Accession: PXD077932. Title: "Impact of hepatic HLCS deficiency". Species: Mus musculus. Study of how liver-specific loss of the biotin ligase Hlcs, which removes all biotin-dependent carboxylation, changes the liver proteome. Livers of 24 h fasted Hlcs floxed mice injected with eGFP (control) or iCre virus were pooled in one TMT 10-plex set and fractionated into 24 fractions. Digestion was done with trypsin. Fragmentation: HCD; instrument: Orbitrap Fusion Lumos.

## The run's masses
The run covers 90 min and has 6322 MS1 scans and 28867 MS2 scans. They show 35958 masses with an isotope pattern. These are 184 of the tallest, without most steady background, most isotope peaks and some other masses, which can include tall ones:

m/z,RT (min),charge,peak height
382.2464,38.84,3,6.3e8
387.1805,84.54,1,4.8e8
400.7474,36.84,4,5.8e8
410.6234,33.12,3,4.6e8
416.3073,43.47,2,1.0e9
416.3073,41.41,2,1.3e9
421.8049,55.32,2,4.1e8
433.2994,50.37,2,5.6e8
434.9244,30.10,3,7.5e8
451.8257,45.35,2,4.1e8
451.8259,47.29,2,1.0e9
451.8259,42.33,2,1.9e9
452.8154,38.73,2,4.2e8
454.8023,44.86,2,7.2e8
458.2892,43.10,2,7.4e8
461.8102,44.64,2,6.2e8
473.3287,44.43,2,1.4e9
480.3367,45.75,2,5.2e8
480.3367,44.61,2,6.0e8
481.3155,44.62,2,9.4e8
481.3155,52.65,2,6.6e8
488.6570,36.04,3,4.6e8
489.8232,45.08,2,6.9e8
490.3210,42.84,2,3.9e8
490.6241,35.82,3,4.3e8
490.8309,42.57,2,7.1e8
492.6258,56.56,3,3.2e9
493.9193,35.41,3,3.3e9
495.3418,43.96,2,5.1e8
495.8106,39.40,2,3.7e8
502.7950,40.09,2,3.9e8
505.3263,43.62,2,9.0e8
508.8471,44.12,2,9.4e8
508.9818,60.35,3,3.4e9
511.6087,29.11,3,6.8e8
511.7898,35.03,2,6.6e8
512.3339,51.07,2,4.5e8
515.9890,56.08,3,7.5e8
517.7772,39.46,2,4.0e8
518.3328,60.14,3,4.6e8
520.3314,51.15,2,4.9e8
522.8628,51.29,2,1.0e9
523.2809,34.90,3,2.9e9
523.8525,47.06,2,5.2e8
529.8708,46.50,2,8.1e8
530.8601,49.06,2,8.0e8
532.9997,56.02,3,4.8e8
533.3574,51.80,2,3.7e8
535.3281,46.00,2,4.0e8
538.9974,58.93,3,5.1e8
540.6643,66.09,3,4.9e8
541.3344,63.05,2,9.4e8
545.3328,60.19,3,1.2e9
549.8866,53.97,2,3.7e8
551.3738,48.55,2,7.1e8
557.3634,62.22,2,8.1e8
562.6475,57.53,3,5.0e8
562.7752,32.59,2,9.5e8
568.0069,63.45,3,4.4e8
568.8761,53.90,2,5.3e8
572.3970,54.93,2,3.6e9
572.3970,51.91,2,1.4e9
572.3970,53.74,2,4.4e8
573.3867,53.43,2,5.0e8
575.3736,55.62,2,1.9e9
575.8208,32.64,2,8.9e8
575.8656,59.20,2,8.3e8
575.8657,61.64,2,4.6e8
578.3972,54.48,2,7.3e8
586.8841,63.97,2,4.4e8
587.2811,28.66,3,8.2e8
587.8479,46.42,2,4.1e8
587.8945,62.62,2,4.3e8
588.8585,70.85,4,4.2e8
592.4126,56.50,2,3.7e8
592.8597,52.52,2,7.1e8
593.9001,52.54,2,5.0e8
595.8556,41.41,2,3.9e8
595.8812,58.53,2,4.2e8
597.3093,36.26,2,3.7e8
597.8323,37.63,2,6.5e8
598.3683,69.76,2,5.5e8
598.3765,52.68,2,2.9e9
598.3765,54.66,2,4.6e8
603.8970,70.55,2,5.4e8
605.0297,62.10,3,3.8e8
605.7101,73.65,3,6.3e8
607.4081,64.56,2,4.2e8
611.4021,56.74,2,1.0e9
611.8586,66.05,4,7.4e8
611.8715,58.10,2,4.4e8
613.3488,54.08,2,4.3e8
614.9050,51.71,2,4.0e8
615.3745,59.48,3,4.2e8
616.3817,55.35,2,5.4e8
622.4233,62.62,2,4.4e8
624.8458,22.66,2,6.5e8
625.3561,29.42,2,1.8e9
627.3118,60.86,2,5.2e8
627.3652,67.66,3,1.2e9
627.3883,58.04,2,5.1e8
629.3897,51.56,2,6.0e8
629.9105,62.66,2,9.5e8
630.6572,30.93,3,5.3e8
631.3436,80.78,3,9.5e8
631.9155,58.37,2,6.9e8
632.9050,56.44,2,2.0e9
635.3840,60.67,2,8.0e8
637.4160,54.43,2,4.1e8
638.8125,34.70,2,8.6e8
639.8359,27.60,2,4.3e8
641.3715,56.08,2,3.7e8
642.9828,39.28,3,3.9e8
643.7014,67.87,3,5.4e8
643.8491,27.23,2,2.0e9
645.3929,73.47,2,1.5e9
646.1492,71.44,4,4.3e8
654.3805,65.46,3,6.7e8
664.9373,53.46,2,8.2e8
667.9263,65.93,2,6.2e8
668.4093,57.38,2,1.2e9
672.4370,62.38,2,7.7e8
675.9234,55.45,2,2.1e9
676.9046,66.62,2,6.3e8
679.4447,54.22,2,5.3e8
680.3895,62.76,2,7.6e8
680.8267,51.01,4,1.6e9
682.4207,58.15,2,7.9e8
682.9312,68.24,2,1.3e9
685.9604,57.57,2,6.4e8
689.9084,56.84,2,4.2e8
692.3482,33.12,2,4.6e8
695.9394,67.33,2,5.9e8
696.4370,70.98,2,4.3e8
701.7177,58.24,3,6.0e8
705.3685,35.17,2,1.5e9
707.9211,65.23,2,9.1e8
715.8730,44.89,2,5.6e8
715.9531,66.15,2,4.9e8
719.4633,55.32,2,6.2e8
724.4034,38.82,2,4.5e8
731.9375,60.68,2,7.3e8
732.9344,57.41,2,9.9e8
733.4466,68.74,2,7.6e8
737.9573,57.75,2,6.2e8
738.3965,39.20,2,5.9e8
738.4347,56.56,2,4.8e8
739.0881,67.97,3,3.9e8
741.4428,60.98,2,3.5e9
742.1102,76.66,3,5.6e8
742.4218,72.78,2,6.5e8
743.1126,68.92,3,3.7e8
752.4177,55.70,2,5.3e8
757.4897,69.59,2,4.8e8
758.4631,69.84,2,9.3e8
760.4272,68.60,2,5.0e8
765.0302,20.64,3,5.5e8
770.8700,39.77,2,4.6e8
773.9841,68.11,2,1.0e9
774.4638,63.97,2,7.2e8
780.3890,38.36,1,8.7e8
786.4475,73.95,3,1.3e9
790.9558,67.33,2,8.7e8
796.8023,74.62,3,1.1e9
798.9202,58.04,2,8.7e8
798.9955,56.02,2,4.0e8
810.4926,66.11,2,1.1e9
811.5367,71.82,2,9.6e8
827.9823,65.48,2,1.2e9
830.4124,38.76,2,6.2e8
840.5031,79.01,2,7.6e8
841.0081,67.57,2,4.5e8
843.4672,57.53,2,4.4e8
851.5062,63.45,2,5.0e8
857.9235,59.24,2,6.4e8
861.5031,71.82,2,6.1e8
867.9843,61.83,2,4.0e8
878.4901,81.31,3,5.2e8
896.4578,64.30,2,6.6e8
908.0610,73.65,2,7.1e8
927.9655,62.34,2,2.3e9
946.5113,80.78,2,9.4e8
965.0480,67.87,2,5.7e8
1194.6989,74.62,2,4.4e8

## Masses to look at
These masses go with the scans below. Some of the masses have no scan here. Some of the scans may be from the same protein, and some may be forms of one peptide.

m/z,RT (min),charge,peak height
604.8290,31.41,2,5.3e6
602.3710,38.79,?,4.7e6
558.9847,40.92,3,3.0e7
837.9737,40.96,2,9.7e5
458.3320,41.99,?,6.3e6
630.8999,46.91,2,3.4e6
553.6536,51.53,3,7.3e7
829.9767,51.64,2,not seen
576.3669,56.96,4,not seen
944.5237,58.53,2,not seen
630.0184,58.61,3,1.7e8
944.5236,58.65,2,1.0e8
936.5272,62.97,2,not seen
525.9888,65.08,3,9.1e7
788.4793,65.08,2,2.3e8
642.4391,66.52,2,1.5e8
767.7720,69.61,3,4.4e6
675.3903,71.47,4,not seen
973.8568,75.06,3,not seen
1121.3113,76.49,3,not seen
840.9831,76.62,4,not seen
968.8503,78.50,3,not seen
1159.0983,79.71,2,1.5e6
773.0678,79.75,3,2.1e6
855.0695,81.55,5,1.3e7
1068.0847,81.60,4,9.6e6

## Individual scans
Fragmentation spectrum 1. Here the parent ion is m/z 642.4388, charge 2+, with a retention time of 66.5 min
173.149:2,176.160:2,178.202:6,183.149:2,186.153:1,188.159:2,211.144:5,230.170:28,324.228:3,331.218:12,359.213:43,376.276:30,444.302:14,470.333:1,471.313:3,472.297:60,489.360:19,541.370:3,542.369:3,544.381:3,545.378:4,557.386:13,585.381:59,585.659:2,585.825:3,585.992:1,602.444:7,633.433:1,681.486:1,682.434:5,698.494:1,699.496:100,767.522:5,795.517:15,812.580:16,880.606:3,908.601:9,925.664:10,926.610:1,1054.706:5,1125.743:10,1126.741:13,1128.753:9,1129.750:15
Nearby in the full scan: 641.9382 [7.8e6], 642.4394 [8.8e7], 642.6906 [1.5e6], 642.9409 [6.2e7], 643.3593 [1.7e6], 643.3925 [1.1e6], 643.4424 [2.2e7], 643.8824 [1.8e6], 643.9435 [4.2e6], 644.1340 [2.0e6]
Labelled peaks:
y_1 +K[TMT6plex]	376.28
y_2 +I	489.36
y_3 +L	602.44
y_4 +P	699.50
y_5 +L	812.58
y_6 +L	925.66
b_1 +[TMT6plex]-E	359.21
b_2 +L	472.30
b_3 +L	585.38
b_4 +P	682.43
b_5 +L	795.52
b_6 +I	908.60
y_4-18	681.49
a_1	331.22
a_2	444.30
a_3	557.39
a_5	767.52
a_6	880.61
precursor-18(2+)	633.43
LP-28 internal	183.15
LP internal	211.14
LLP internal	324.23
cleaved tag	230.17
Hits:
#1 [TMT6plex]-ELLPLIK[TMT6plex] - 85%

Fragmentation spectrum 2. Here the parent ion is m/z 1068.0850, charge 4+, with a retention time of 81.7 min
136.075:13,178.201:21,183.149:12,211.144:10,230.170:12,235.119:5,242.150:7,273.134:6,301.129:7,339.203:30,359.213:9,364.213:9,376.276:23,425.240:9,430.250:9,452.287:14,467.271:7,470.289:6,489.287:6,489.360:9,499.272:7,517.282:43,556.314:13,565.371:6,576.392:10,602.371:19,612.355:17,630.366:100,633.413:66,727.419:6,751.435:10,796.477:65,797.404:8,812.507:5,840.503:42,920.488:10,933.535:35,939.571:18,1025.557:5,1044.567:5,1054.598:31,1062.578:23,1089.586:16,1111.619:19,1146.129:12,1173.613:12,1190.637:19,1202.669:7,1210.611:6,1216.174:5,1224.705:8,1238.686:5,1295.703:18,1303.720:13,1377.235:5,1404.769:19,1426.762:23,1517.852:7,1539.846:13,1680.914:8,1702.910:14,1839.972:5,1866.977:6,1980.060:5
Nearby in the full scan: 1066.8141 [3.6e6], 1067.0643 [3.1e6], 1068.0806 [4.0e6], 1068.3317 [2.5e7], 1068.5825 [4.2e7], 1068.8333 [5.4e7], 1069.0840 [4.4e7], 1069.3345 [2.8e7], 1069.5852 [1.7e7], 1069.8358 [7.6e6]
Labelled peaks:
y_1 +K[TMT6plex]	376.28
y_2 +L	489.36
y_3 +S	576.39
y_4 +G	633.41
y_5 +Y	796.48
y_6 +H	933.54
y_6(2+)	467.27
y_7 +E	1062.58
y_8 +Q	1190.64
y_9 +L	1303.72
y_10 +T	1404.77
y_11 +L	1517.85
y_12 +Y	1680.91
y_14 +AD	1866.98
y_15 +L	1980.06
y_19(2+)	1216.17
b_1 +[TMT6plex]-E	359.21
b_2 +A	430.25
b_3 +S	517.28
b_4 +I	630.37
b_5 +P	727.42
b_6 +I	840.50
b_7 +V	939.57
y_7-18	1044.57
y_8-17	1173.61
b_3-18	499.27
b_4-18	612.36
a_3	489.29
a_4	602.37
a_6	812.51
IP-28 internal	183.15
IP internal	211.14
HP internal	235.12
IQ internal	242.15
YH-28 internal	273.13
YH internal	301.13
PIQ internal	339.20
PIQI internal	452.29
PIQIL internal	565.37
Imm-Y	136.08
cleaved tag	230.17
Hits:
#1 [TMT6plex]-EASIPIVNGLSDLYHPIQILADYLTLQEHYGSLK[TMT6plex] - 98%
From: Ornithine transcarbamylase, mitochondrial (Otc, P11725)

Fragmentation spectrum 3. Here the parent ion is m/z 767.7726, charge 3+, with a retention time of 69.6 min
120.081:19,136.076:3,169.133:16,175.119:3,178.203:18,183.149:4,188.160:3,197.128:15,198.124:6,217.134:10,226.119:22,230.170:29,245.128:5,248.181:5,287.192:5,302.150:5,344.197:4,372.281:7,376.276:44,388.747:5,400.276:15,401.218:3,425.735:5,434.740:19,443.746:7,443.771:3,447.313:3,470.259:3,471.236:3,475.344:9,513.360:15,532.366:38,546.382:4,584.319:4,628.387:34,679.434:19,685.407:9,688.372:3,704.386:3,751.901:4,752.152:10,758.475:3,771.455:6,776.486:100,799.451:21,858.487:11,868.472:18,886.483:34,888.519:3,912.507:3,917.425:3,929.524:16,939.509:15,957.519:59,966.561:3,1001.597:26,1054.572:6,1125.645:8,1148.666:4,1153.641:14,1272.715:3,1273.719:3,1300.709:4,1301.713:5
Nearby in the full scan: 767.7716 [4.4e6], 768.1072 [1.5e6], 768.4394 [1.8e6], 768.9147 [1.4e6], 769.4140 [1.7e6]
Labelled peaks:
y_1 +K[TMT6plex]	376.28
y_2 +V	475.34
y_3 +G	532.37
y_4 +F	679.43
y_5 +P	776.49
y_5(2+)	388.75
y_7 +PQ	1001.60
y_8 +F	1148.67
b_1 +[TMT6plex]-G	287.19
b_2 +I	400.28
b_3 +L	513.36
b_4 +D	628.39
b_5 +G	685.41
b_6 +N	799.45
b_7 +S	886.48
b_8 +A	957.52
b_9 +P	1054.57
b_10 +V	1153.64
b_11 +F	1300.71
b_7-18	868.47
b_8-18	939.51
a_2	372.28
a_6	771.46
a_7	858.49
a_8	929.52
a_10	1125.65
a_11	1272.72
PV-28 internal	169.13
PV internal	197.13
PQ-28 internal	198.12
FP-28 internal	217.13
PQ internal	226.12
FP internal	245.13
PFG internal	302.15
PVF internal	344.20
PFGV internal	401.22
Imm-F	120.08
cleaved tag	230.17
a_11 M+1	1273.72
b_11 M+1	1301.71
Hits:
#1 [TMT6plex]-GILDGNSAPVFPQPFGVK[TMT6plex] - 99%
From: ADP-ribosylhydrolase ARH1 (Adprh, P54923)

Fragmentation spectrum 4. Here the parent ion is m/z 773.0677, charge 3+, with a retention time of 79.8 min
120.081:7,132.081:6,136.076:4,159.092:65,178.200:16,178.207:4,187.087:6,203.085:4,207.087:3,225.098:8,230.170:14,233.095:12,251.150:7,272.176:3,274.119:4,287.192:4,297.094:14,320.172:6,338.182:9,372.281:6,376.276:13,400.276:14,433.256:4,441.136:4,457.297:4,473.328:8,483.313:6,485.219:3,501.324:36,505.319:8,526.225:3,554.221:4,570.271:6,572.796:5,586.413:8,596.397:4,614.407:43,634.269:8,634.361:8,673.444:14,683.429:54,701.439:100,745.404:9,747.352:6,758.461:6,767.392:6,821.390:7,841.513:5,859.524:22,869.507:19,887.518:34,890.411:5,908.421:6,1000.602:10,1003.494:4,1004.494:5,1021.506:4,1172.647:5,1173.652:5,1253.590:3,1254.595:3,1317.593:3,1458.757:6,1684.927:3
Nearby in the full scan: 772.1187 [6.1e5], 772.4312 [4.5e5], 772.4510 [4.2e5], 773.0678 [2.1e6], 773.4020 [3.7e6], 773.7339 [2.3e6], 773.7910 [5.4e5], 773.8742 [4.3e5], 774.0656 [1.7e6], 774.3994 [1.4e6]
Labelled peaks:
y_2 +M[Oxidation]M	297.09
y_5 +HSI	634.27
y_6 +L	747.35
y_12	1317.59
b_1 +[TMT6plex]-G	287.19
b_2 +L	400.28
b_3 +T	501.32
b_4 +L	614.41
b_5 +S	701.44
b_6 +W	887.52
b_7 +I	1000.60
b_9 +GD	1172.65
y_2-64	233.10
y_5-64	570.27
y_12-64	1253.59
b_3-18	483.31
b_4-18	596.40
b_5-18	683.43
b_6-18	869.51
a_2	372.28
a_3	473.33
a_4	586.41
a_5	673.44
a_6	859.52
precursor-17(3+)	767.39
HS-18 internal	207.09
HS internal	225.10
LH internal	251.15
SW internal	274.12
LHS-18 internal	320.17
LHS internal	338.18
HSIM[Oxidation] internal	485.22
Imm-W	159.09
cleaved tag	230.17
b_9 M+1	1173.65
y_12-64 M+1	1254.60
Hits:
#1 [TMT6plex]-GLTLSWIGDGNNILHSIM[Oxidation]M - 95%
#2 [TMT6plex]-GLTLSWIGDGNNILHSIMM[Oxidation] - 5%
From: Ornithine transcarbamylase, mitochondrial (Otc, P11725)

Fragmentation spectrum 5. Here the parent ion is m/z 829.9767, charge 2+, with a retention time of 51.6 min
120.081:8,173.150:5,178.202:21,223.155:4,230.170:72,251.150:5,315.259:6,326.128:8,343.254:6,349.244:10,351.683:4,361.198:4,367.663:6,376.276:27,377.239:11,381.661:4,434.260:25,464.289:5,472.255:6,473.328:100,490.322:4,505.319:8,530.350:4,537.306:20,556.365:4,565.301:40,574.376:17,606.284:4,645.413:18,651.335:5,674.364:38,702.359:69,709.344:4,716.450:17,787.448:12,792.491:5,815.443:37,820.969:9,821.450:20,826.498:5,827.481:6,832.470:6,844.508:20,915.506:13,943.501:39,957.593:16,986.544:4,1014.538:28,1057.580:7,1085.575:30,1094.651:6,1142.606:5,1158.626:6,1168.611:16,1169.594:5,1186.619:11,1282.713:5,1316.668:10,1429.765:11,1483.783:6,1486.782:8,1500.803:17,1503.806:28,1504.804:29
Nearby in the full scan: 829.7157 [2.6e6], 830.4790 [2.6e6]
Labelled peaks:
y_1 +K[TMT6plex]	376.28
y_2 +P	473.33
y_3 +T	574.38
y_4 +A	645.41
y_5 +A	716.45
y_6 +Q	844.51
y_7 +L	957.59
y_8 +H	1094.65
y_10 +GM	1282.71
b_1 +[TMT6plex]-F	377.24
b_2 +G	434.26
b_3 +M	565.30
b_4 +H	702.36
b_5 +L	815.44
b_6 +Q	943.50
b_6(2+)	472.26
b_7 +A	1014.54
b_8 +A	1085.58
b_9 +T	1186.62
y_3-18	556.37
y_6-18	826.50
y_6-17	827.48
b_9-18	1168.61
b_9-17	1169.59
a_1	349.24
a_3	537.31
a_4	674.36
a_5	787.45
a_6	915.51
a_7	986.54
a_8	1057.58
a_9	1158.63
precursor-18(2+)	820.97
HL-28 internal	223.16
HL internal	251.15
GMH internal	326.13
Imm-F	120.08
cleaved tag	230.17
Hits:
#1 [TMT6plex]-FGMHLQAATPK[TMT6plex] - 99%
From: Ornithine transcarbamylase, mitochondrial (Otc, P11725)

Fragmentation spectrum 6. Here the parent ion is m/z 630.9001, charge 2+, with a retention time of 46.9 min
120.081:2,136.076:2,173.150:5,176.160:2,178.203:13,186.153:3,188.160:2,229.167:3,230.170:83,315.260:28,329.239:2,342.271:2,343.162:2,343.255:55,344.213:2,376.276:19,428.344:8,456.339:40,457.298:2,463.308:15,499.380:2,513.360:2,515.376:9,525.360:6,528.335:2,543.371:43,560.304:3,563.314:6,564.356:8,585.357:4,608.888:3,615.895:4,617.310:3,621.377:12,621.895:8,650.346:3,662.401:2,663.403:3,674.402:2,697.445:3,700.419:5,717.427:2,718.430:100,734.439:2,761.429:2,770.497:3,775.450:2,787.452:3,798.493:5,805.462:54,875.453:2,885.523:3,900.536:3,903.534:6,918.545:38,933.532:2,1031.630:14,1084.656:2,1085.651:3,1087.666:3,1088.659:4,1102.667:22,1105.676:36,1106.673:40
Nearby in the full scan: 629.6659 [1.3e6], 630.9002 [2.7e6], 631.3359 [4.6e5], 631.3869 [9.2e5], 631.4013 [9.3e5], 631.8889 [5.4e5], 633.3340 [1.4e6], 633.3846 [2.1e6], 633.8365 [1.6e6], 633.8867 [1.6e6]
Labelled peaks:
y_1 +K[TMT6plex]	376.28
y_2 +S	463.31
y_3 +T	564.36
y_4 +G	621.38
y_5 +P	718.43
y_6 +S	805.46
y_7 +L	918.55
b_1 +[TMT6plex]-L	343.26
b_2 +L	456.34
b_3 +S	543.37
b_5 +PG	697.45
b_6 +T	798.49
b_7 +S	885.52
y_5-18	700.42
y_6-18	787.45
y_7-18	900.54
b_3-18	525.36
a_1	315.26
a_2	428.34
a_3	515.38
a_6	770.50
precursor-18(2+)	621.90
SPGT internal	343.16
cleaved tag	230.17
Hits:
#1 [TMT6plex]-LLSPGTSK[TMT6plex] - 99%
From: Intersectin-1 (Itsn1, Q9Z0R4)

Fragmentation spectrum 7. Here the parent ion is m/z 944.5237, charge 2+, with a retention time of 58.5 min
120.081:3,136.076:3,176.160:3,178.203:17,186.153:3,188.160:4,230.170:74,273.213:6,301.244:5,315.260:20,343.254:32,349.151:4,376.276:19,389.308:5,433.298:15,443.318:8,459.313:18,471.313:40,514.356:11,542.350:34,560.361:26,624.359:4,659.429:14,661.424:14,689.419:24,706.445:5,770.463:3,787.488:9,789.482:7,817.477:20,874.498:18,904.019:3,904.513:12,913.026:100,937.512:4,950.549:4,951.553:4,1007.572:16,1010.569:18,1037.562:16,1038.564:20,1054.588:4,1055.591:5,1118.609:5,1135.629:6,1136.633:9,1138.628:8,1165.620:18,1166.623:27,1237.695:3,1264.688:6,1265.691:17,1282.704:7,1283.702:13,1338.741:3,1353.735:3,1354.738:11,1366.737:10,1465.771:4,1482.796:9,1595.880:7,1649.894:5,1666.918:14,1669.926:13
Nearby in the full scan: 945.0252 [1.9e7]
Labelled peaks:
y_1 +K[TMT6plex]	376.28
y_3 +TM[Oxidation]	624.36
b_1 +[TMT6plex]-L	343.25
b_2 +Q	471.31
b_3 +A	542.35
b_4 +F	689.42
b_5 +Q	817.48
b_6 +G	874.50
b_7 +Y	1037.56
b_8 +Q	1165.62
b_9 +V	1264.69
y_2-64	459.31
y_3-64	560.36
y_4-64	659.43
y_5-64	787.49
y_6-64	950.55
y_7-64	1007.57
y_8-64	1135.63
y_9-64	1282.70
y_10-64	1353.74
a_1	315.26
a_2	443.32
a_3	514.36
a_4	661.42
a_5	789.48
QGY internal	349.15
Imm-F	120.08
Imm-Y	136.08
cleaved tag	230.17
y_6-64 M+1	951.55
b_7 M+1	1038.56
Hits:
#1 [TMT6plex]-LQAFQGYQVTM[Oxidation]K[TMT6plex] - 99%
From: Ornithine transcarbamylase, mitochondrial (Otc, P11725)

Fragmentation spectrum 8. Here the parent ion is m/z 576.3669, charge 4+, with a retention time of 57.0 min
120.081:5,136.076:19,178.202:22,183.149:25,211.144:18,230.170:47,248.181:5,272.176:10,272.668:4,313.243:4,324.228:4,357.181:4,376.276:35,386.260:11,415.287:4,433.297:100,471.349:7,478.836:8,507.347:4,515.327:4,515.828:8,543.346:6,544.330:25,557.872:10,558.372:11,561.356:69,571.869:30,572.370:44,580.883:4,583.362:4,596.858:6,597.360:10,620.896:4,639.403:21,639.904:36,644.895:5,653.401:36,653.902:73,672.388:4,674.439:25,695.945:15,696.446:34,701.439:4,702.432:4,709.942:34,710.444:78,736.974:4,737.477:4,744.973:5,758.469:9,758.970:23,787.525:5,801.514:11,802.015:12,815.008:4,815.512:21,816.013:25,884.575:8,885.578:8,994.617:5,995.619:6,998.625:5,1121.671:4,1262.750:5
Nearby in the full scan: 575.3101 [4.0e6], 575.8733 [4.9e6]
Labelled peaks:
y_1 +K[TMT6plex]	376.28
y_2 +G	433.30
y_3 +Q	561.36
y_4 +L	674.44
y_5 +L	787.53
y_6 +P	884.58
b_2 +IK[TMT6plex]	471.35
b_4(2+) +QK[TMT6plex]	478.84
b_5(2+) +G	507.35
b_6(2+) +E	571.87
b_7(2+) +Y	653.40
b_8(2+) +L	709.94
b_9(2+) +P	758.47
b_10(2+) +L	815.01
y_2-18	415.29
y_3-18	543.35
y_3-17	544.33
y_3-17(2+)	272.67
LPL internal	324.23
QK[TMT6plex]GE internal	672.39
Imm-Y	136.08
cleaved tag	230.17
y_6 M+1	885.58
Hits:
#1 IK[TMT6plex]QK[TMT6plex]GEYLPLLQGK[TMT6plex] - 99%
From: Ornithine transcarbamylase, mitochondrial (Otc, P11725)

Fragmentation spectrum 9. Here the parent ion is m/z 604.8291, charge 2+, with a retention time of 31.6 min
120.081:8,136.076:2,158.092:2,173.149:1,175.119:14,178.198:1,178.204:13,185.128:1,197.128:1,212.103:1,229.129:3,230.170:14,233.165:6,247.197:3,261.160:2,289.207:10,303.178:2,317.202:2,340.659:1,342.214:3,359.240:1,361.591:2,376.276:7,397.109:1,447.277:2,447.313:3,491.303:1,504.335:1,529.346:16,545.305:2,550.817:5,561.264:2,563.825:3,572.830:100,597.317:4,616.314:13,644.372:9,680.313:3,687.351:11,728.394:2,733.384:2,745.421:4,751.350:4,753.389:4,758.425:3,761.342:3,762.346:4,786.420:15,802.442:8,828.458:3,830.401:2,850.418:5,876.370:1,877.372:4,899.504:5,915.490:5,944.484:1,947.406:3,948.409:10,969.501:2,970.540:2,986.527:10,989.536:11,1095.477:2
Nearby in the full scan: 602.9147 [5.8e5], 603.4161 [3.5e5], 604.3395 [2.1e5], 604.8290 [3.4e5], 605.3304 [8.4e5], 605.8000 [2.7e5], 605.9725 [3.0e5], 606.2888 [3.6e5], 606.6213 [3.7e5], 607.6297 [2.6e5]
Labelled peaks:
y_1 +R	175.12
y_3 +LA	359.24
y_5 +AV	529.35
y_6 +D	644.37
y_7 +T	745.42
b_1 +[TMT6plex]-S	317.20
b_4 +M[Oxidation]TD	680.31
b_5 +A	751.35
b_6 +V	850.42
y_1-17	158.09
y_2-17	229.13
y_3-17	342.21
y_7-17	728.39
y_8-64	828.46
b_4-64	616.31
b_5-64	687.35
b_6-64	786.42
b_7-64	899.50
b_8-64	970.54
a_1	289.21
precursor-64(2+)	572.83
cleaved tag	230.17
Hits:
#1 [TMT6plex]-SM[Oxidation]TDAVLAR - 99%
From: Ornithine transcarbamylase, mitochondrial (Otc, P11725)

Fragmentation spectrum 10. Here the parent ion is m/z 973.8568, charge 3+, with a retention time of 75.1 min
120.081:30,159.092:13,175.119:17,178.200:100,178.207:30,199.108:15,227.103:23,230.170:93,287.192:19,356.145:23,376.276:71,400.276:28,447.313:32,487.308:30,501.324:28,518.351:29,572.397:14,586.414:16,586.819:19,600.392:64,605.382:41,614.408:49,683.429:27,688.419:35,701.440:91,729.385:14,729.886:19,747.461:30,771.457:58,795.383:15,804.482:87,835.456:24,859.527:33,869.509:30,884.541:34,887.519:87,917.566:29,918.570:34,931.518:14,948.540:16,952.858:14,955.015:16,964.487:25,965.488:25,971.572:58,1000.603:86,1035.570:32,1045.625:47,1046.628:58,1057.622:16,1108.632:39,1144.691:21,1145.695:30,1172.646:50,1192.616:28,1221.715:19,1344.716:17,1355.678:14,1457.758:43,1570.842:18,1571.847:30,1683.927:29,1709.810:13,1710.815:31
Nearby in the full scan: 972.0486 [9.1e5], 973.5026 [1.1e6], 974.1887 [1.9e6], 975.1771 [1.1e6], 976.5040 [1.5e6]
Against scan 4, the neutral mass is about 602.37 Da heavier. Shared peaks include scan 4's b_1, b_2, b_3, b_4, b_5, b_6, b_7 and b_9.
Labelled peaks:
y_1 +K[TMT6plex]	376.28
y_2 +A	447.31
y_3 +A	518.35
y_4 +S	605.38
b_1 +[TMT6plex]-G	287.19
b_2 +L	400.28
b_3 +T	501.32
b_4 +L	614.41
b_5 +S	701.44
b_6 +W	887.52
b_7 +I	1000.60
b_8 +G	1057.62
b_9 +D	1172.65
b_12 +GNN	1457.76
b_13 +I	1570.84
b_14 +L	1683.93
y_5-64	688.42
y_6-64	835.46
y_7-64	948.54
y_8-64	1035.57
b_5-18	683.43
b_6-18	869.51
a_4	586.41
a_6	859.53
Imm-W	159.09
cleaved tag	230.17
b_13 M+1	1571.85
Hits:
#1 [TMT6plex]-GLTLSWIGDGNNILHSIM[Oxidation]M[Oxidation]SAAK[TMT6plex] - 99%
From: Ornithine transcarbamylase, mitochondrial (Otc, P11725)

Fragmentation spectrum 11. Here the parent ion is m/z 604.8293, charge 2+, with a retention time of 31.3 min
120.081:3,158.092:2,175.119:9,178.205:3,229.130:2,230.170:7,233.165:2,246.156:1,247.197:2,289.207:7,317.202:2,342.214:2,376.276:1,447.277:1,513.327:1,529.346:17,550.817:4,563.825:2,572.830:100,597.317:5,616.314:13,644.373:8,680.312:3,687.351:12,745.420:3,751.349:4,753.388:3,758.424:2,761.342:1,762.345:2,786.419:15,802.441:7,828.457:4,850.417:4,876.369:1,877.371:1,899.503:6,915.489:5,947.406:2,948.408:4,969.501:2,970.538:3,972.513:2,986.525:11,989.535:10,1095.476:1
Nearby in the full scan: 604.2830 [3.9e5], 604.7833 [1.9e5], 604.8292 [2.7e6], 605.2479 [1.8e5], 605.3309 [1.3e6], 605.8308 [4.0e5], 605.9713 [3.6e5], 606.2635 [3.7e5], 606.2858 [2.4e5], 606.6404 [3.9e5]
Same precursor as scan 9 and at about the same time. The peaks in common include scan 9's b_1, b_4, b_5, b_6, y_1, y_5, y_6 and y_7.
Labelled peaks:
y_1 +R	175.12
y_2 +A	246.16
y_5 +AVL	529.35
y_6 +D	644.37
y_7 +T	745.42
b_1 +[TMT6plex]-S	317.20
b_4 +M[Oxidation]TD	680.31
b_5 +A	751.35
b_6 +V	850.42
y_1-17	158.09
y_2-17	229.13
y_3-17	342.21
y_8-64	828.46
b_4-64	616.31
b_5-64	687.35
b_6-64	786.42
b_7-64	899.50
b_8-64	970.54
a_1	289.21
precursor-64(2+)	572.83
cleaved tag	230.17
Hits:
#1 [TMT6plex]-SM[Oxidation]TDAVLAR - 99%
From: Ornithine transcarbamylase, mitochondrial (Otc, P11725)

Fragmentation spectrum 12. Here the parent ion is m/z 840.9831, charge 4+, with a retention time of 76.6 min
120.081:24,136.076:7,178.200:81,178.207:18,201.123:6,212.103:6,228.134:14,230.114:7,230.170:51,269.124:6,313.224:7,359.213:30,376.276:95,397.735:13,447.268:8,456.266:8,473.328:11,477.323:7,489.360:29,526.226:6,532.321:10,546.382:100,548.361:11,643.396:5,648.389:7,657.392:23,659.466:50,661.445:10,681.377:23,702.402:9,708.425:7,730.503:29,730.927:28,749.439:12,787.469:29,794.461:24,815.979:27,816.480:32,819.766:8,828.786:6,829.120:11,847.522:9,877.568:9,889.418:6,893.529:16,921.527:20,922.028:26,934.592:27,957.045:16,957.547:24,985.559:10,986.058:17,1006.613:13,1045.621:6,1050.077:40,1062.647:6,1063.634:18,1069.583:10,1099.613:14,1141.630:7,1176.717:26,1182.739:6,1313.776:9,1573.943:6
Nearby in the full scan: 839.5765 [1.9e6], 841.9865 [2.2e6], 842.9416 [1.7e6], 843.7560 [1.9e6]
Labelled peaks:
y_1 +K[TMT6plex]	376.28
y_2 +I	489.36
y_3 +G	546.38
y_4 +L	659.47
y_5 +A	730.50
y_6 +F	877.57
y_7 +G	934.59
y_8 +Q	1062.65
b_1 +[TMT6plex]-E	359.21
b_2 +P	456.27
b_4 +PQ	681.38
b_5 +L	794.46
b_6 +V	893.53
b_7 +L	1006.61
b_8 +G	1063.63
b_9 +L	1176.72
b_10 +H	1313.78
b_10(2+)	657.39
b_11(2+) +F	730.93
b_12 +L	1573.94
b_12(2+)	787.47
b_13(2+) +G	815.98
b_15(2+) +PN	921.53
b_16(2+) +A	957.05
b_17(2+) +G	985.56
b_18(2+) +E	1050.08
b_19(2+) +V	1099.61
b_8-18	1045.62
b_10-18(2+)	648.39
b_20-17(2+)	1141.63
VT internal	201.12
PN internal	212.10
TQ internal	230.11
GPN internal	269.12
Imm-F	120.08
cleaved tag	230.17
b_13(2+) M+1	816.48
b_15(2+) M+1	922.03
b_16(2+) M+1	957.55
b_17(2+) M+1	986.06
Hits:
#1 [TMT6plex]-EPPQLVLGLHFLGPNAGEVTQGFALGIK[TMT6plex] - 99%
From: Thioredoxin reductase 2, mitochondrial (Txnrd2, Q9JLT4)

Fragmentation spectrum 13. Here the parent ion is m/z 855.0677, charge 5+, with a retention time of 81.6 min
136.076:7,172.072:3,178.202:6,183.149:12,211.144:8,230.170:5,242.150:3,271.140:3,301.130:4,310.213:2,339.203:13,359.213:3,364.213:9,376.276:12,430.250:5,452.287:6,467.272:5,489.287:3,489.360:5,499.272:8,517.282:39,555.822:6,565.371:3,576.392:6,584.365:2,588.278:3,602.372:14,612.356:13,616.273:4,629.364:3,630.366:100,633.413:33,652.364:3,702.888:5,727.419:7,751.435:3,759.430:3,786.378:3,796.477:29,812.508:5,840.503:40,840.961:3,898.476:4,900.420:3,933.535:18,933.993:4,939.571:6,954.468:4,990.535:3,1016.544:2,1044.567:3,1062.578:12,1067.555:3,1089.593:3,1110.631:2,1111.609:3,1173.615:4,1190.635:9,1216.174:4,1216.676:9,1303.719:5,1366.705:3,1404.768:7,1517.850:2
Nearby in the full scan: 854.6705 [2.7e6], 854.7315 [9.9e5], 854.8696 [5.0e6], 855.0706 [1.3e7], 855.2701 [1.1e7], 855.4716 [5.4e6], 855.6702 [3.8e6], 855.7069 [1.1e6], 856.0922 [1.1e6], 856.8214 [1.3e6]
Labelled peaks:
y_1 +K[TMT6plex]	376.28
y_2 +L	489.36
y_3 +S	576.39
y_4 +G	633.41
y_5 +Y	796.48
y_6 +H	933.54
y_6(2+)	467.27
y_7 +E	1062.58
y_8 +Q	1190.64
y_9 +L	1303.72
y_9(2+)	652.36
y_10 +T	1404.77
y_10(2+)	702.89
y_11 +L	1517.85
y_11(2+)	759.43
y_12(2+) +Y	840.96
y_13(2+) +D	898.48
y_14(2+) +A	933.99
y_15(2+) +L	990.54
y_19(2+)	1216.17
b_1 +[TMT6plex]-E	359.21
b_2 +A	430.25
b_3 +S	517.28
b_4 +I	630.37
b_5 +P	727.42
b_6 +I	840.50
b_7 +V	939.57
b_18(2+)	1089.59
y_7-18	1044.57
y_8-17	1173.62
b_3-18	499.27
b_4-18	612.36
b_17-18(2+)	1016.54
a_3	489.29
a_4	602.37
a_6	812.51
IP-28 internal	183.15
IP internal	211.14
IQ internal	242.15
YH internal	301.13
PIV internal	310.21
PIQ internal	339.20
PIQI internal	452.29
PIQIL internal	565.37
Imm-Y	136.08
cleaved tag	230.17
y_19(2+) M+1	1216.68
Hits:
#1 [TMT6plex]-EASIPIVN[Deamidated]GLSDLYHPIQILADYLTLQEHYGSLK[TMT6plex] via the M+1 peak - 85%
From: Ornithine transcarbamylase, mitochondrial (Otc, P11725)

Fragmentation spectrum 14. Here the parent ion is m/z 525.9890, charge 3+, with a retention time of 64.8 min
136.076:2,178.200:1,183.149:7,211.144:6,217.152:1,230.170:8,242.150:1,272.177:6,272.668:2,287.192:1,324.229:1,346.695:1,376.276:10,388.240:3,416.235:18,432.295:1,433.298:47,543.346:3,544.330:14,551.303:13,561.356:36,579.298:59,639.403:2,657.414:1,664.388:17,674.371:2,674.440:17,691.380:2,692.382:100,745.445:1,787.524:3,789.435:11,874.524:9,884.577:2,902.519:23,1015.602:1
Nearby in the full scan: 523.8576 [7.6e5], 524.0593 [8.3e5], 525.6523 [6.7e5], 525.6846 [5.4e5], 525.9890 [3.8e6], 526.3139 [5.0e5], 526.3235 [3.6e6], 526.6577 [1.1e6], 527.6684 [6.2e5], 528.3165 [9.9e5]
Compared with scan 8, the neutral mass is about 726.49 Da lighter. Recurring here: that scan's y_1, y_2, y_3, y_4, y_5 and y_6.
Labelled peaks:
y_1 +K[TMT6plex]	376.28
y_2 +G	433.30
y_2(2+)	217.15
y_3 +Q	561.36
y_4 +L	674.44
y_5 +L	787.52
y_6 +P	884.58
b_1 +[TMT6plex]-G	287.19
b_2 +E	416.24
b_3 +Y	579.30
b_4 +L	692.38
b_5 +P	789.44
b_6 +L	902.52
b_7 +L	1015.60
y_3-18	543.35
y_3-17	544.33
y_3-17(2+)	272.67
y_4-17	657.41
b_4-18	674.37
a_2	388.24
a_3	551.30
a_4	664.39
a_6	874.52
LP-28 internal	183.15
LP internal	211.14
LQ internal	242.15
LPL internal	324.23
Imm-Y	136.08
cleaved tag	230.17
Hits:
#1 [TMT6plex]-GEYLPLLQGK[TMT6plex] - 99%
From: Ornithine transcarbamylase, mitochondrial (Otc, P11725)

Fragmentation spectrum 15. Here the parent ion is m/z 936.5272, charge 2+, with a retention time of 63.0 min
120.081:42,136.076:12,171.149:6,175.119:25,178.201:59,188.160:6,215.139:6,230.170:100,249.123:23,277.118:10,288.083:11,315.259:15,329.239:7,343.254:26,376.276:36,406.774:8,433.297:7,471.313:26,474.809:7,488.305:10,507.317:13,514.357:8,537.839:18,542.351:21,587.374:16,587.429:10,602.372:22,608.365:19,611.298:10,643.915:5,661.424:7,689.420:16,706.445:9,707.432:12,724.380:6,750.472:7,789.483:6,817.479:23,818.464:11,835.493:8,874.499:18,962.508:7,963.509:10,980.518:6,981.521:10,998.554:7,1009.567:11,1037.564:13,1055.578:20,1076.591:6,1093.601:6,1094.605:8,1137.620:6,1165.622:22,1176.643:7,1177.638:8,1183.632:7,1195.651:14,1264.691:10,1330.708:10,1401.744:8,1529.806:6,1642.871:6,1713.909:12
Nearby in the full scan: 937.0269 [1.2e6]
Compared with scan 7, the neutral mass is about 15.99 Da lighter. Shared peaks include scan 7's b_3, b_4, b_5, b_6, b_7, b_8, b_9 and y_1. Moved by the same mass: that scan's y_3 to 608.37.
Labelled peaks:
y_1 +K[TMT6plex]	376.28
y_2 +M	507.32
y_3 +T	608.37
y_4 +V	707.43
y_5 +Q	835.49
y_6 +Y	998.55
y_7 +G	1055.58
y_8 +Q	1183.63
y_9 +F	1330.71
y_10 +A	1401.74
y_11 +Q	1529.81
b_1 +[TMT6plex]-L	343.25
b_2 +Q	471.31
b_3 +A	542.35
b_4 +F	689.42
b_5 +Q	817.48
b_6 +G	874.50
b_7 +Y	1037.56
b_8 +Q	1165.62
b_9 +V	1264.69
y_5-17	818.46
y_6-17	981.52
a_1	315.26
a_3	514.36
a_4	661.42
a_5	789.48
a_7	1009.57
a_8	1137.62
Imm-F	120.08
Imm-Y	136.08
cleaved tag	230.17
Hits:
#1 [TMT6plex]-LQAFQGYQVTMK[TMT6plex] - 99%
From: Ornithine transcarbamylase, mitochondrial (Otc, P11725)

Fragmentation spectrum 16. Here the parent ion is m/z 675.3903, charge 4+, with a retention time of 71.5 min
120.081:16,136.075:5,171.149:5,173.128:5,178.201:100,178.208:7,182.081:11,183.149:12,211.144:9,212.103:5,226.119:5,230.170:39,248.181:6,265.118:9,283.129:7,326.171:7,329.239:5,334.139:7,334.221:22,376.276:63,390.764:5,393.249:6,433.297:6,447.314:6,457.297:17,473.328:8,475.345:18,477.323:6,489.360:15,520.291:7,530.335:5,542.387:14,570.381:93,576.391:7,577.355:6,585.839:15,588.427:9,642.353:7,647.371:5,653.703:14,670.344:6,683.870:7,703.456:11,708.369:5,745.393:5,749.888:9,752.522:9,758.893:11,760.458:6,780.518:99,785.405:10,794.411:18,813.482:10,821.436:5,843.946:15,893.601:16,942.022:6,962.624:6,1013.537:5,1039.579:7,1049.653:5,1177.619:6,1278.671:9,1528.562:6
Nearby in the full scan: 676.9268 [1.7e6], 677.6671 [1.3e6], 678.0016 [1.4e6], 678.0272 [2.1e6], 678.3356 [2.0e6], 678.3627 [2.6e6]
Labelled peaks:
y_1 +K[TMT6plex]	376.28
y_2 +V	475.35
y_3 +L	588.43
y_4 +D	703.46
y_6(2+) +PL	457.30
b_5	647.37
b_6 +L	760.46
b_10	1177.62
b_11 +T	1278.67
b_12(2+) +H	708.37
b_13(2+) +T	758.89
b_14(2+) +A	794.41
b_15(2+) +V	843.95
b_13-18(2+)	749.89
b_14-18(2+)	785.41
PLD internal	326.17
Imm-F	120.08
cleaved tag	230.17
Hits:
#1 [TMT6plex]-GFGGVLSC[Carbamidomethyl]GLTHTAVVPLDLVK[TMT6plex] - 99%
From: Solute carrier family 25 member 3 (Slc25a3, Q8VEM8)

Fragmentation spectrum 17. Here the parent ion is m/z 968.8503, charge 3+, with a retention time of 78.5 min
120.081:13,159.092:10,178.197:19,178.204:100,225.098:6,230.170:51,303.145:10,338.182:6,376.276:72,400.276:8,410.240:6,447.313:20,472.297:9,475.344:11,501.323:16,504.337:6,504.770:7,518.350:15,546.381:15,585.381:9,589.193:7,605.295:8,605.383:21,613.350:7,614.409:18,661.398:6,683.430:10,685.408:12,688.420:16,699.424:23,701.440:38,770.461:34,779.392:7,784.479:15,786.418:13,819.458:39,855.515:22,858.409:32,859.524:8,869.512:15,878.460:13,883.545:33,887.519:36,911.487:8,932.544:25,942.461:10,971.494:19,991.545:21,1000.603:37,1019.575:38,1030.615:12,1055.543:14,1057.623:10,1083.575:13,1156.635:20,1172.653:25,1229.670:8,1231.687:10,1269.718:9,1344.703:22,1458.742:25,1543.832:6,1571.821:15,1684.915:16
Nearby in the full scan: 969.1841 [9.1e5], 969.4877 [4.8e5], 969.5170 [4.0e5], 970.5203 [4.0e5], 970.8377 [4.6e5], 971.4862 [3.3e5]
Relative to scan 10, the neutral mass is about 15.02 Da lighter. The peaks in common include scan 10's b_6, b_7, b_8, b_9, y_1, y_2, y_3 and y_4.
Labelled peaks:
y_1 +K[TMT6plex]	376.28
y_2 +A	447.31
y_3 +A	518.35
y_4 +S	605.38
y_8	1083.58
b_2 +[TMT6plex]-GL	400.28
b_3 +T	501.32
b_4 +L	614.41
b_5 +S	701.44
b_6 +W	887.52
b_7 +I	1000.60
b_8 +G	1057.62
b_9 +D	1172.65
b_10 +G	1229.67
b_11 +N[Deamidated]	1344.70
b_12 +N	1458.74
b_13 +I	1571.82
b_14 +L	1684.92
b_15(2+) +H	911.49
y_6-64	819.46
y_7-64	932.54
y_8-64	1019.58
y_9-64	1156.64
y_10-64	1269.72
b_5-18	683.43
b_6-18	869.51
a_6	859.52
a_13	1543.83
LHS internal	338.18
Imm-W	159.09
cleaved tag	230.17
Hits:
#1 [TMT6plex]-GLTLSWIGDGN[Deamidated]NILHSIM[Oxidation]MSAAK[TMT6plex] - 55%
#2 [TMT6plex]-GLTLSWIGDGN[Deamidated]NILHSIMM[Oxidation]SAAK[TMT6plex] - 40%
From: Ornithine transcarbamylase, mitochondrial (Otc, P11725)

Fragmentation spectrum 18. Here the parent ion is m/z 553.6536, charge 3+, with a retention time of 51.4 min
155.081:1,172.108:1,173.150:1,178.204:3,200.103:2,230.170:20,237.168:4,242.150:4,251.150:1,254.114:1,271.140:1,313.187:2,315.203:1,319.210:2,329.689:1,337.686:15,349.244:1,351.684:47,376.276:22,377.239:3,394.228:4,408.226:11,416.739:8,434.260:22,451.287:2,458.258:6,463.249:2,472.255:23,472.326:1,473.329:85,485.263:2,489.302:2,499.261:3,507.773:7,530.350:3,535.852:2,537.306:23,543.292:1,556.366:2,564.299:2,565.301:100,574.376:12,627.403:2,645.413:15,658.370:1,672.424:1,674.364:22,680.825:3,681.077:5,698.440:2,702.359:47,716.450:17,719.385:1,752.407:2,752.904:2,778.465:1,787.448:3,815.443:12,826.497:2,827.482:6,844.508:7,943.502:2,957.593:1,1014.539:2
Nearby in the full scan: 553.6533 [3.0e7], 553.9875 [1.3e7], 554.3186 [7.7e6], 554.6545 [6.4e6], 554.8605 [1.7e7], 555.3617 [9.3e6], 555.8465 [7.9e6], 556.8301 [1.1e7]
The same neutral mass as scan 5, at another charge and at about the same time. The peaks in common include that scan's b_7, y_1, y_2, y_3, y_4, y_5, y_6 and y_7.
Labelled peaks:
y_1 +K[TMT6plex]	376.28
y_2 +P	473.33
y_2(2+)	237.17
y_3 +T	574.38
y_4 +A	645.41
y_5 +A	716.45
y_6 +Q	844.51
y_7 +L	957.59
b_1 +[TMT6plex]-F	377.24
b_2 +G	434.26
b_3 +M	565.30
b_4 +H	702.36
b_4(2+)	351.68
b_5 +L	815.44
b_5(2+)	408.23
b_6 +Q	943.50
b_6(2+)	472.26
b_7 +A	1014.54
b_7(2+)	507.77
b_8(2+) +A	543.29
y_3-18	556.37
y_4-18	627.40
y_5-18	698.44
y_6-18	826.50
y_6-17	827.48
b_6-18(2+)	463.25
b_7-17(2+)	499.26
a_1	349.24
a_3	537.31
a_4	674.36
a_5	787.45
QA-28 internal	172.11
QA internal	200.10
LQ internal	242.15
HL internal	251.15
QAA internal	271.14
LQA internal	313.19
cleaved tag	230.17
Hits:
#1 [TMT6plex]-FGMHLQAATPK[TMT6plex] - 99%
From: Ornithine transcarbamylase, mitochondrial (Otc, P11725)

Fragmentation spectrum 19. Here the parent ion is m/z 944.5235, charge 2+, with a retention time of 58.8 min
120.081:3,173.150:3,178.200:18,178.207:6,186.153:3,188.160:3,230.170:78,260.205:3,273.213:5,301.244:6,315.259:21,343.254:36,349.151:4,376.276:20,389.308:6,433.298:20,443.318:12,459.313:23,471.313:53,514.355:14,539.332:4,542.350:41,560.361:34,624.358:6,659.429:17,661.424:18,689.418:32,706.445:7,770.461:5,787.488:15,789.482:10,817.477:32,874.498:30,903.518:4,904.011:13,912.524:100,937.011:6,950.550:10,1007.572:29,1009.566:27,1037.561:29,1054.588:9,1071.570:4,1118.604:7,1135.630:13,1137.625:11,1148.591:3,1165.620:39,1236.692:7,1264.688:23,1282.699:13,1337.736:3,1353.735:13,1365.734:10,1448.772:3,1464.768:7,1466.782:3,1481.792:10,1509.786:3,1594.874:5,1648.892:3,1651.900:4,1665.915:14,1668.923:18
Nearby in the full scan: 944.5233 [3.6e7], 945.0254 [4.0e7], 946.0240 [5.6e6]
The same precursor as scan 7 and at about the same time. Recurring here: scan 7's b_4, b_5, b_6, b_7, b_8, b_9, y_1 and y_3.
Labelled peaks:
y_1 +K[TMT6plex]	376.28
y_3 +TM[Oxidation]	624.36
y_7	1071.57
b_1 +[TMT6plex]-L	343.25
b_2 +Q	471.31
b_3 +A	542.35
b_4 +F	689.42
b_5 +Q	817.48
b_6 +G	874.50
b_7 +Y	1037.56
b_8 +Q	1165.62
b_9 +V	1264.69
b_10 +T	1365.73
y_2-64	459.31
y_3-64	560.36
y_4-64	659.43
y_5-64	787.49
y_6-64	950.55
y_7-64	1007.57
y_8-64	1135.63
y_9-64	1282.70
y_10-64	1353.74
y_11-64	1481.79
b_8-17	1148.59
b_11-64	1448.77
a_1	315.26
a_2	443.32
a_3	514.36
a_4	661.42
a_5	789.48
a_7	1009.57
a_8	1137.63
a_9	1236.69
a_10	1337.74
precursor-64(2+)	912.52
QGY internal	349.15
Imm-F	120.08
cleaved tag	230.17
Hits:
#1 [TMT6plex]-LQAFQGYQVTM[Oxidation]K[TMT6plex] - 99%
From: Ornithine transcarbamylase, mitochondrial (Otc, P11725)

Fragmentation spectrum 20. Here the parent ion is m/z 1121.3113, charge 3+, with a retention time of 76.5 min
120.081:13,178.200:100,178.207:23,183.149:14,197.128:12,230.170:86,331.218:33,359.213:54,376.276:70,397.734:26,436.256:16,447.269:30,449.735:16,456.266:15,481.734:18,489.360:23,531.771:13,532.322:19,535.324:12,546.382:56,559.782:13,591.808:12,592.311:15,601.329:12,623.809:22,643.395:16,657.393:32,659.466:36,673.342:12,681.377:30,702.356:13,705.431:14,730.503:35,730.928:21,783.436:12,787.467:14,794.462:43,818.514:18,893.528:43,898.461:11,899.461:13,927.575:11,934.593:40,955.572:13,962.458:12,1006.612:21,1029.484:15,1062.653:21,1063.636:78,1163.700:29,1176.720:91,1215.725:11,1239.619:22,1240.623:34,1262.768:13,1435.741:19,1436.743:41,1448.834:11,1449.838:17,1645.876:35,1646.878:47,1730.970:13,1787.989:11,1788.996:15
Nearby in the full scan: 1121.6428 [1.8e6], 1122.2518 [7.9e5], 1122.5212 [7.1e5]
Labelled peaks:
y_1 +K[TMT6plex]	376.28
y_2 +I	489.36
y_3 +G	546.38
y_4 +L	659.47
y_5 +A	730.50
y_7 +GF	934.59
y_8 +Q	1062.65
y_9 +T	1163.70
y_10 +V	1262.77
y_12 +GE	1448.83
y_15 +PNA	1730.97
y_16 +G	1787.99
b_1 +[TMT6plex]-E	359.21
b_2 +P	456.27
b_4 +PQ	681.38
b_5 +L	794.46
b_6 +V	893.53
b_7 +L	1006.61
b_8 +G	1063.64
b_9 +L	1176.72
b_10(2+) +H	657.39
b_11(2+) +F	730.93
b_12(2+) +L	787.47
a_1	331.22
PPQL internal	436.26
PPQLV internal	535.32
Imm-F	120.08
cleaved tag	230.17
y_12 M+1	1449.84
y_16 M+1	1789.00
Hits:
#1 [TMT6plex]-EPPQLVLGLHFLGPNAGEVTQGFALGIK[TMT6plex] via the M+1 peak - 99%
From: Thioredoxin reductase 2, mitochondrial (Txnrd2, Q9JLT4)

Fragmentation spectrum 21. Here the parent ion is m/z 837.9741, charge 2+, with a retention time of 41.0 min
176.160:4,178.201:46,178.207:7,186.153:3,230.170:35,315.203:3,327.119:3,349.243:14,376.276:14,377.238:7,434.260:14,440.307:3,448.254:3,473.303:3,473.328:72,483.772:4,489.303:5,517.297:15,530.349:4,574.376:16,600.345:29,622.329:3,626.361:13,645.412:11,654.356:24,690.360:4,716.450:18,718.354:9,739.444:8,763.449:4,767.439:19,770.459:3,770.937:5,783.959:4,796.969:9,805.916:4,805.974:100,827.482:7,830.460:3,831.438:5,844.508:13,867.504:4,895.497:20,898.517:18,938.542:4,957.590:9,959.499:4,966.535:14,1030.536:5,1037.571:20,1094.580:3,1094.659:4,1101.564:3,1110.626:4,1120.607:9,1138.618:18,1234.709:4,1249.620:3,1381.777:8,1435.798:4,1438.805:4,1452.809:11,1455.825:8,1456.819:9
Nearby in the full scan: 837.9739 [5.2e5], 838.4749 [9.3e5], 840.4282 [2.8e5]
Relative to scan 18, the neutral mass is about 15.99 Da heavier. Shared peaks include that scan's b_2, y_1, y_2, y_3, y_4, y_5, y_6 and y_7. Moved by the same mass: that scan's b_4 to 718.35, b_5 to 831.44, b_6 to 959.50, b_7 to 1030.54.
Labelled peaks:
y_1 +K[TMT6plex]	376.28
y_2 +P	473.33
y_3 +T	574.38
y_4 +A	645.41
y_5 +A	716.45
y_6 +Q	844.51
y_7 +L	957.59
y_8 +H	1094.66
b_1 +[TMT6plex]-F	377.24
b_2 +G	434.26
b_4 +M[Oxidation]H	718.35
b_5 +L	831.44
b_6 +Q	959.50
b_7 +A	1030.54
b_8 +A	1101.56
y_6-17	827.48
y_10-64	1234.71
b_3-64	517.30
b_4-64	654.36
b_5-64	767.44
b_6-64	895.50
b_7-64	966.54
b_8-64	1037.57
b_9-64	1138.62
a_1	349.24
a_4	690.36
precursor-64(2+)	805.97
cleaved tag	230.17
Hits:
#1 [TMT6plex]-FGM[Oxidation]HLQAATPK[TMT6plex] - 99%
From: Ornithine transcarbamylase, mitochondrial (Otc, P11725)

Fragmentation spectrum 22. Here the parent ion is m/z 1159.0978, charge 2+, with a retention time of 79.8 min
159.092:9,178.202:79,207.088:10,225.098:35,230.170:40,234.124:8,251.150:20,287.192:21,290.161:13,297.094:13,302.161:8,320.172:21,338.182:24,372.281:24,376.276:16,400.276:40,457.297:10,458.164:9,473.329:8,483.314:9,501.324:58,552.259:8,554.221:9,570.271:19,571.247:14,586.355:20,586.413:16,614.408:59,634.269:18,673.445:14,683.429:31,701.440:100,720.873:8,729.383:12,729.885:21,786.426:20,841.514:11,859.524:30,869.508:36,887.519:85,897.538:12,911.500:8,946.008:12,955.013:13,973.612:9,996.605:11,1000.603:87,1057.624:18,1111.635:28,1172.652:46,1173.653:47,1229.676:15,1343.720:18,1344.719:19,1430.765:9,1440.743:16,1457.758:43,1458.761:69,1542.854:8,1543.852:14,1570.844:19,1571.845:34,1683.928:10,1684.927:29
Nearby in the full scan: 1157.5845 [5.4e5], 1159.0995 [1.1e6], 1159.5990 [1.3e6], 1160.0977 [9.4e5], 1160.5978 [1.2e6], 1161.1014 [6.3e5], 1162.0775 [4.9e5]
Same neutral mass as scan 4, at another charge and at about the same time. Shared peaks include scan 4's b_3, b_4, b_5, b_6, b_7, b_9, y_2 and y_5.
Labelled peaks:
y_2 +M[Oxidation]M	297.09
y_5 +HSI	634.27
b_1 +[TMT6plex]-G	287.19
b_2 +L	400.28
b_3 +T	501.32
b_4 +L	614.41
b_5 +S	701.44
b_6 +W	887.52
b_7 +I	1000.60
b_8 +G	1057.62
b_9 +D	1172.65
b_10 +G	1229.68
b_11 +N	1343.72
b_12 +N	1457.76
b_13 +I	1570.84
b_14 +L	1683.93
y_5-64	570.27
b_3-18	483.31
b_5-18	683.43
b_6-18	869.51
b_12-17	1440.74
b_16-17(2+)	946.01
a_2	372.28
a_3	473.33
a_4	586.41
a_5	673.45
a_6	859.52
a_13	1542.85
HS-18 internal	207.09
HS internal	225.10
LH internal	251.15
LHS-18 internal	320.17
LHS internal	338.18
Imm-W	159.09
cleaved tag	230.17
b_9 M+1	1173.65
b_11 M+1	1344.72
b_12 M+1	1458.76
b_13 M+1	1571.85
Hits:
#1 [TMT6plex]-GLTLSWIGDGNNILHSIM[Oxidation]M - 99%
From: Ornithine transcarbamylase, mitochondrial (Otc, P11725)

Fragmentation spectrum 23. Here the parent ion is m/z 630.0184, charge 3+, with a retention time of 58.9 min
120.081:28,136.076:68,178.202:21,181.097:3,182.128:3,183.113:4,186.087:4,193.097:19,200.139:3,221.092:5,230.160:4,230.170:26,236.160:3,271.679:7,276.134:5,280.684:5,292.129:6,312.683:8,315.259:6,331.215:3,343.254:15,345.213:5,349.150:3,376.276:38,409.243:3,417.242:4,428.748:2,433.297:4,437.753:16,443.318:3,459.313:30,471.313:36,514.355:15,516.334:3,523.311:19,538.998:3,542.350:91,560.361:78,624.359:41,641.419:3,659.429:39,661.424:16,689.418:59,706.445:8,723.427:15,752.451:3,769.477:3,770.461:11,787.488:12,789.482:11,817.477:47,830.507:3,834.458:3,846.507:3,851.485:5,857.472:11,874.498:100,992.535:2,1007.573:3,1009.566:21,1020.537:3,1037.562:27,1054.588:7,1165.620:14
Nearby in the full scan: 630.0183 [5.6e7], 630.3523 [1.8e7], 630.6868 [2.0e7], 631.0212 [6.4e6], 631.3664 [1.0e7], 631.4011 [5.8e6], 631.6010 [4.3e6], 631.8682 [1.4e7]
The same neutral mass as scan 7, in a different charge state and at about the same time. Shared peaks include scan 7's b_3, b_4, b_5, b_6, b_7, b_8, y_1 and y_3.
Labelled peaks:
y_1 +K[TMT6plex]	376.28
y_2 +M[Oxidation]	523.31
y_3 +T	624.36
y_3(2+)	312.68
y_4 +V	723.43
y_5 +Q	851.49
b_1 +[TMT6plex]-L	343.25
b_2 +Q	471.31
b_3 +A	542.35
b_4 +F	689.42
b_5 +Q	817.48
b_6 +G	874.50
b_7 +Y	1037.56
b_8 +Q	1165.62
y_2-64	459.31
y_3-64	560.36
y_3-64(2+)	280.68
y_4-64	659.43
y_5-64	787.49
y_5-17	834.46
y_5-18(2+)	417.24
y_7-64	1007.57
b_6-17	857.47
b_7-17	1020.54
a_1	315.26
a_2	443.32
a_3	514.36
a_4	661.42
a_5	789.48
a_6	846.51
a_7	1009.57
QG internal	186.09
GY-28 internal	193.10
GY internal	221.09
FQ internal	276.13
YQ internal	292.13
QGY internal	349.15
Imm-F	120.08
Imm-Y	136.08
cleaved tag	230.17
Hits:
#1 [TMT6plex]-LQAFQGYQVTM[Oxidation]K[TMT6plex] - 99%
From: Ornithine transcarbamylase, mitochondrial (Otc, P11725)

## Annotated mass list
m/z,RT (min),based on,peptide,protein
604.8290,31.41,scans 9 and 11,[TMT6plex]-SM[Oxidation]TDAVLAR,Otc
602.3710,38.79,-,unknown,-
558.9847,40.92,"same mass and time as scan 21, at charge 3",[TMT6plex]-FGM[Oxidation]HLQAATPK[TMT6plex],Otc
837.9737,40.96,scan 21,[TMT6plex]-FGM[Oxidation]HLQAATPK[TMT6plex],Otc
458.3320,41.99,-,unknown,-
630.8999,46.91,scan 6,[TMT6plex]-LLSPGTSK[TMT6plex],Itsn1
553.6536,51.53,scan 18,[TMT6plex]-FGMHLQAATPK[TMT6plex],Otc
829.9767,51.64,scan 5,[TMT6plex]-FGMHLQAATPK[TMT6plex],Otc
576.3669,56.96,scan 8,IK[TMT6plex]QK[TMT6plex]GEYLPLLQGK[TMT6plex],Otc
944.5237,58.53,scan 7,[TMT6plex]-LQAFQGYQVTM[Oxidation]K[TMT6plex],Otc
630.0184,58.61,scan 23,[TMT6plex]-LQAFQGYQVTM[Oxidation]K[TMT6plex],Otc
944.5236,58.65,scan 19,[TMT6plex]-LQAFQGYQVTM[Oxidation]K[TMT6plex],Otc
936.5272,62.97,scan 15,[TMT6plex]-LQAFQGYQVTMK[TMT6plex],Otc
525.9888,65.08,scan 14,[TMT6plex]-GEYLPLLQGK[TMT6plex],Otc
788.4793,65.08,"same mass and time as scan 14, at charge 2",[TMT6plex]-GEYLPLLQGK[TMT6plex],Otc
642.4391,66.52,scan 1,[TMT6plex]-ELLPLIK[TMT6plex],-
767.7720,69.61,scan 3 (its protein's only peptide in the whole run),[TMT6plex]-GILDGNSAPVFPQPFGVK[TMT6plex],Adprh (rests on one peptide)
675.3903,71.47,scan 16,[TMT6plex]-GFGGVLSC[Carbamidomethyl]GLTHTAVVPLDLVK[TMT6plex],Slc25a3
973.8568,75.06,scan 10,[TMT6plex]-GLTLSWIGDGNNILHSIM[Oxidation]M[Oxidation]SAAK[TMT6plex],Otc
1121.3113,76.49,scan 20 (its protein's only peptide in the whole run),[TMT6plex]-EPPQLVLGLHFLGPNAGEVTQGFALGIK[TMT6plex] via the M+1 peak,Txnrd2 (rests on one peptide)
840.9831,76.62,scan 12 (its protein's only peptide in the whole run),[TMT6plex]-EPPQLVLGLHFLGPNAGEVTQGFALGIK[TMT6plex],Txnrd2 (rests on one peptide)
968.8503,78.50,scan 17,[TMT6plex]-GLTLSWIGDGN[Deamidated]NILHSIM[Oxidation]MSAAK[TMT6plex] (site uncertain),Otc
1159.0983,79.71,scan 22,[TMT6plex]-GLTLSWIGDGNNILHSIM[Oxidation]M,Otc
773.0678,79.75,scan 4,[TMT6plex]-GLTLSWIGDGNNILHSIM[Oxidation]M (site uncertain),Otc
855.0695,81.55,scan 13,[TMT6plex]-EASIPIVN[Deamidated]GLSDLYHPIQILADYLTLQEHYGSLK[TMT6plex] via the M+1 peak,Otc
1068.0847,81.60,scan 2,[TMT6plex]-EASIPIVNGLSDLYHPIQILADYLTLQEHYGSLK[TMT6plex],Otc

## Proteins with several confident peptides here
- Scans 2, 4, 5, 7, 8, 9, 10, 11, 13, 14, 15, 17, 18, 19, 21, 22 and 23: 8 peptides of Ornithine transcarbamylase, mitochondrial (Otc, P11725). These scans cover residues 67-80, 133-141, 154-221 and 278-289 of its 354 residues.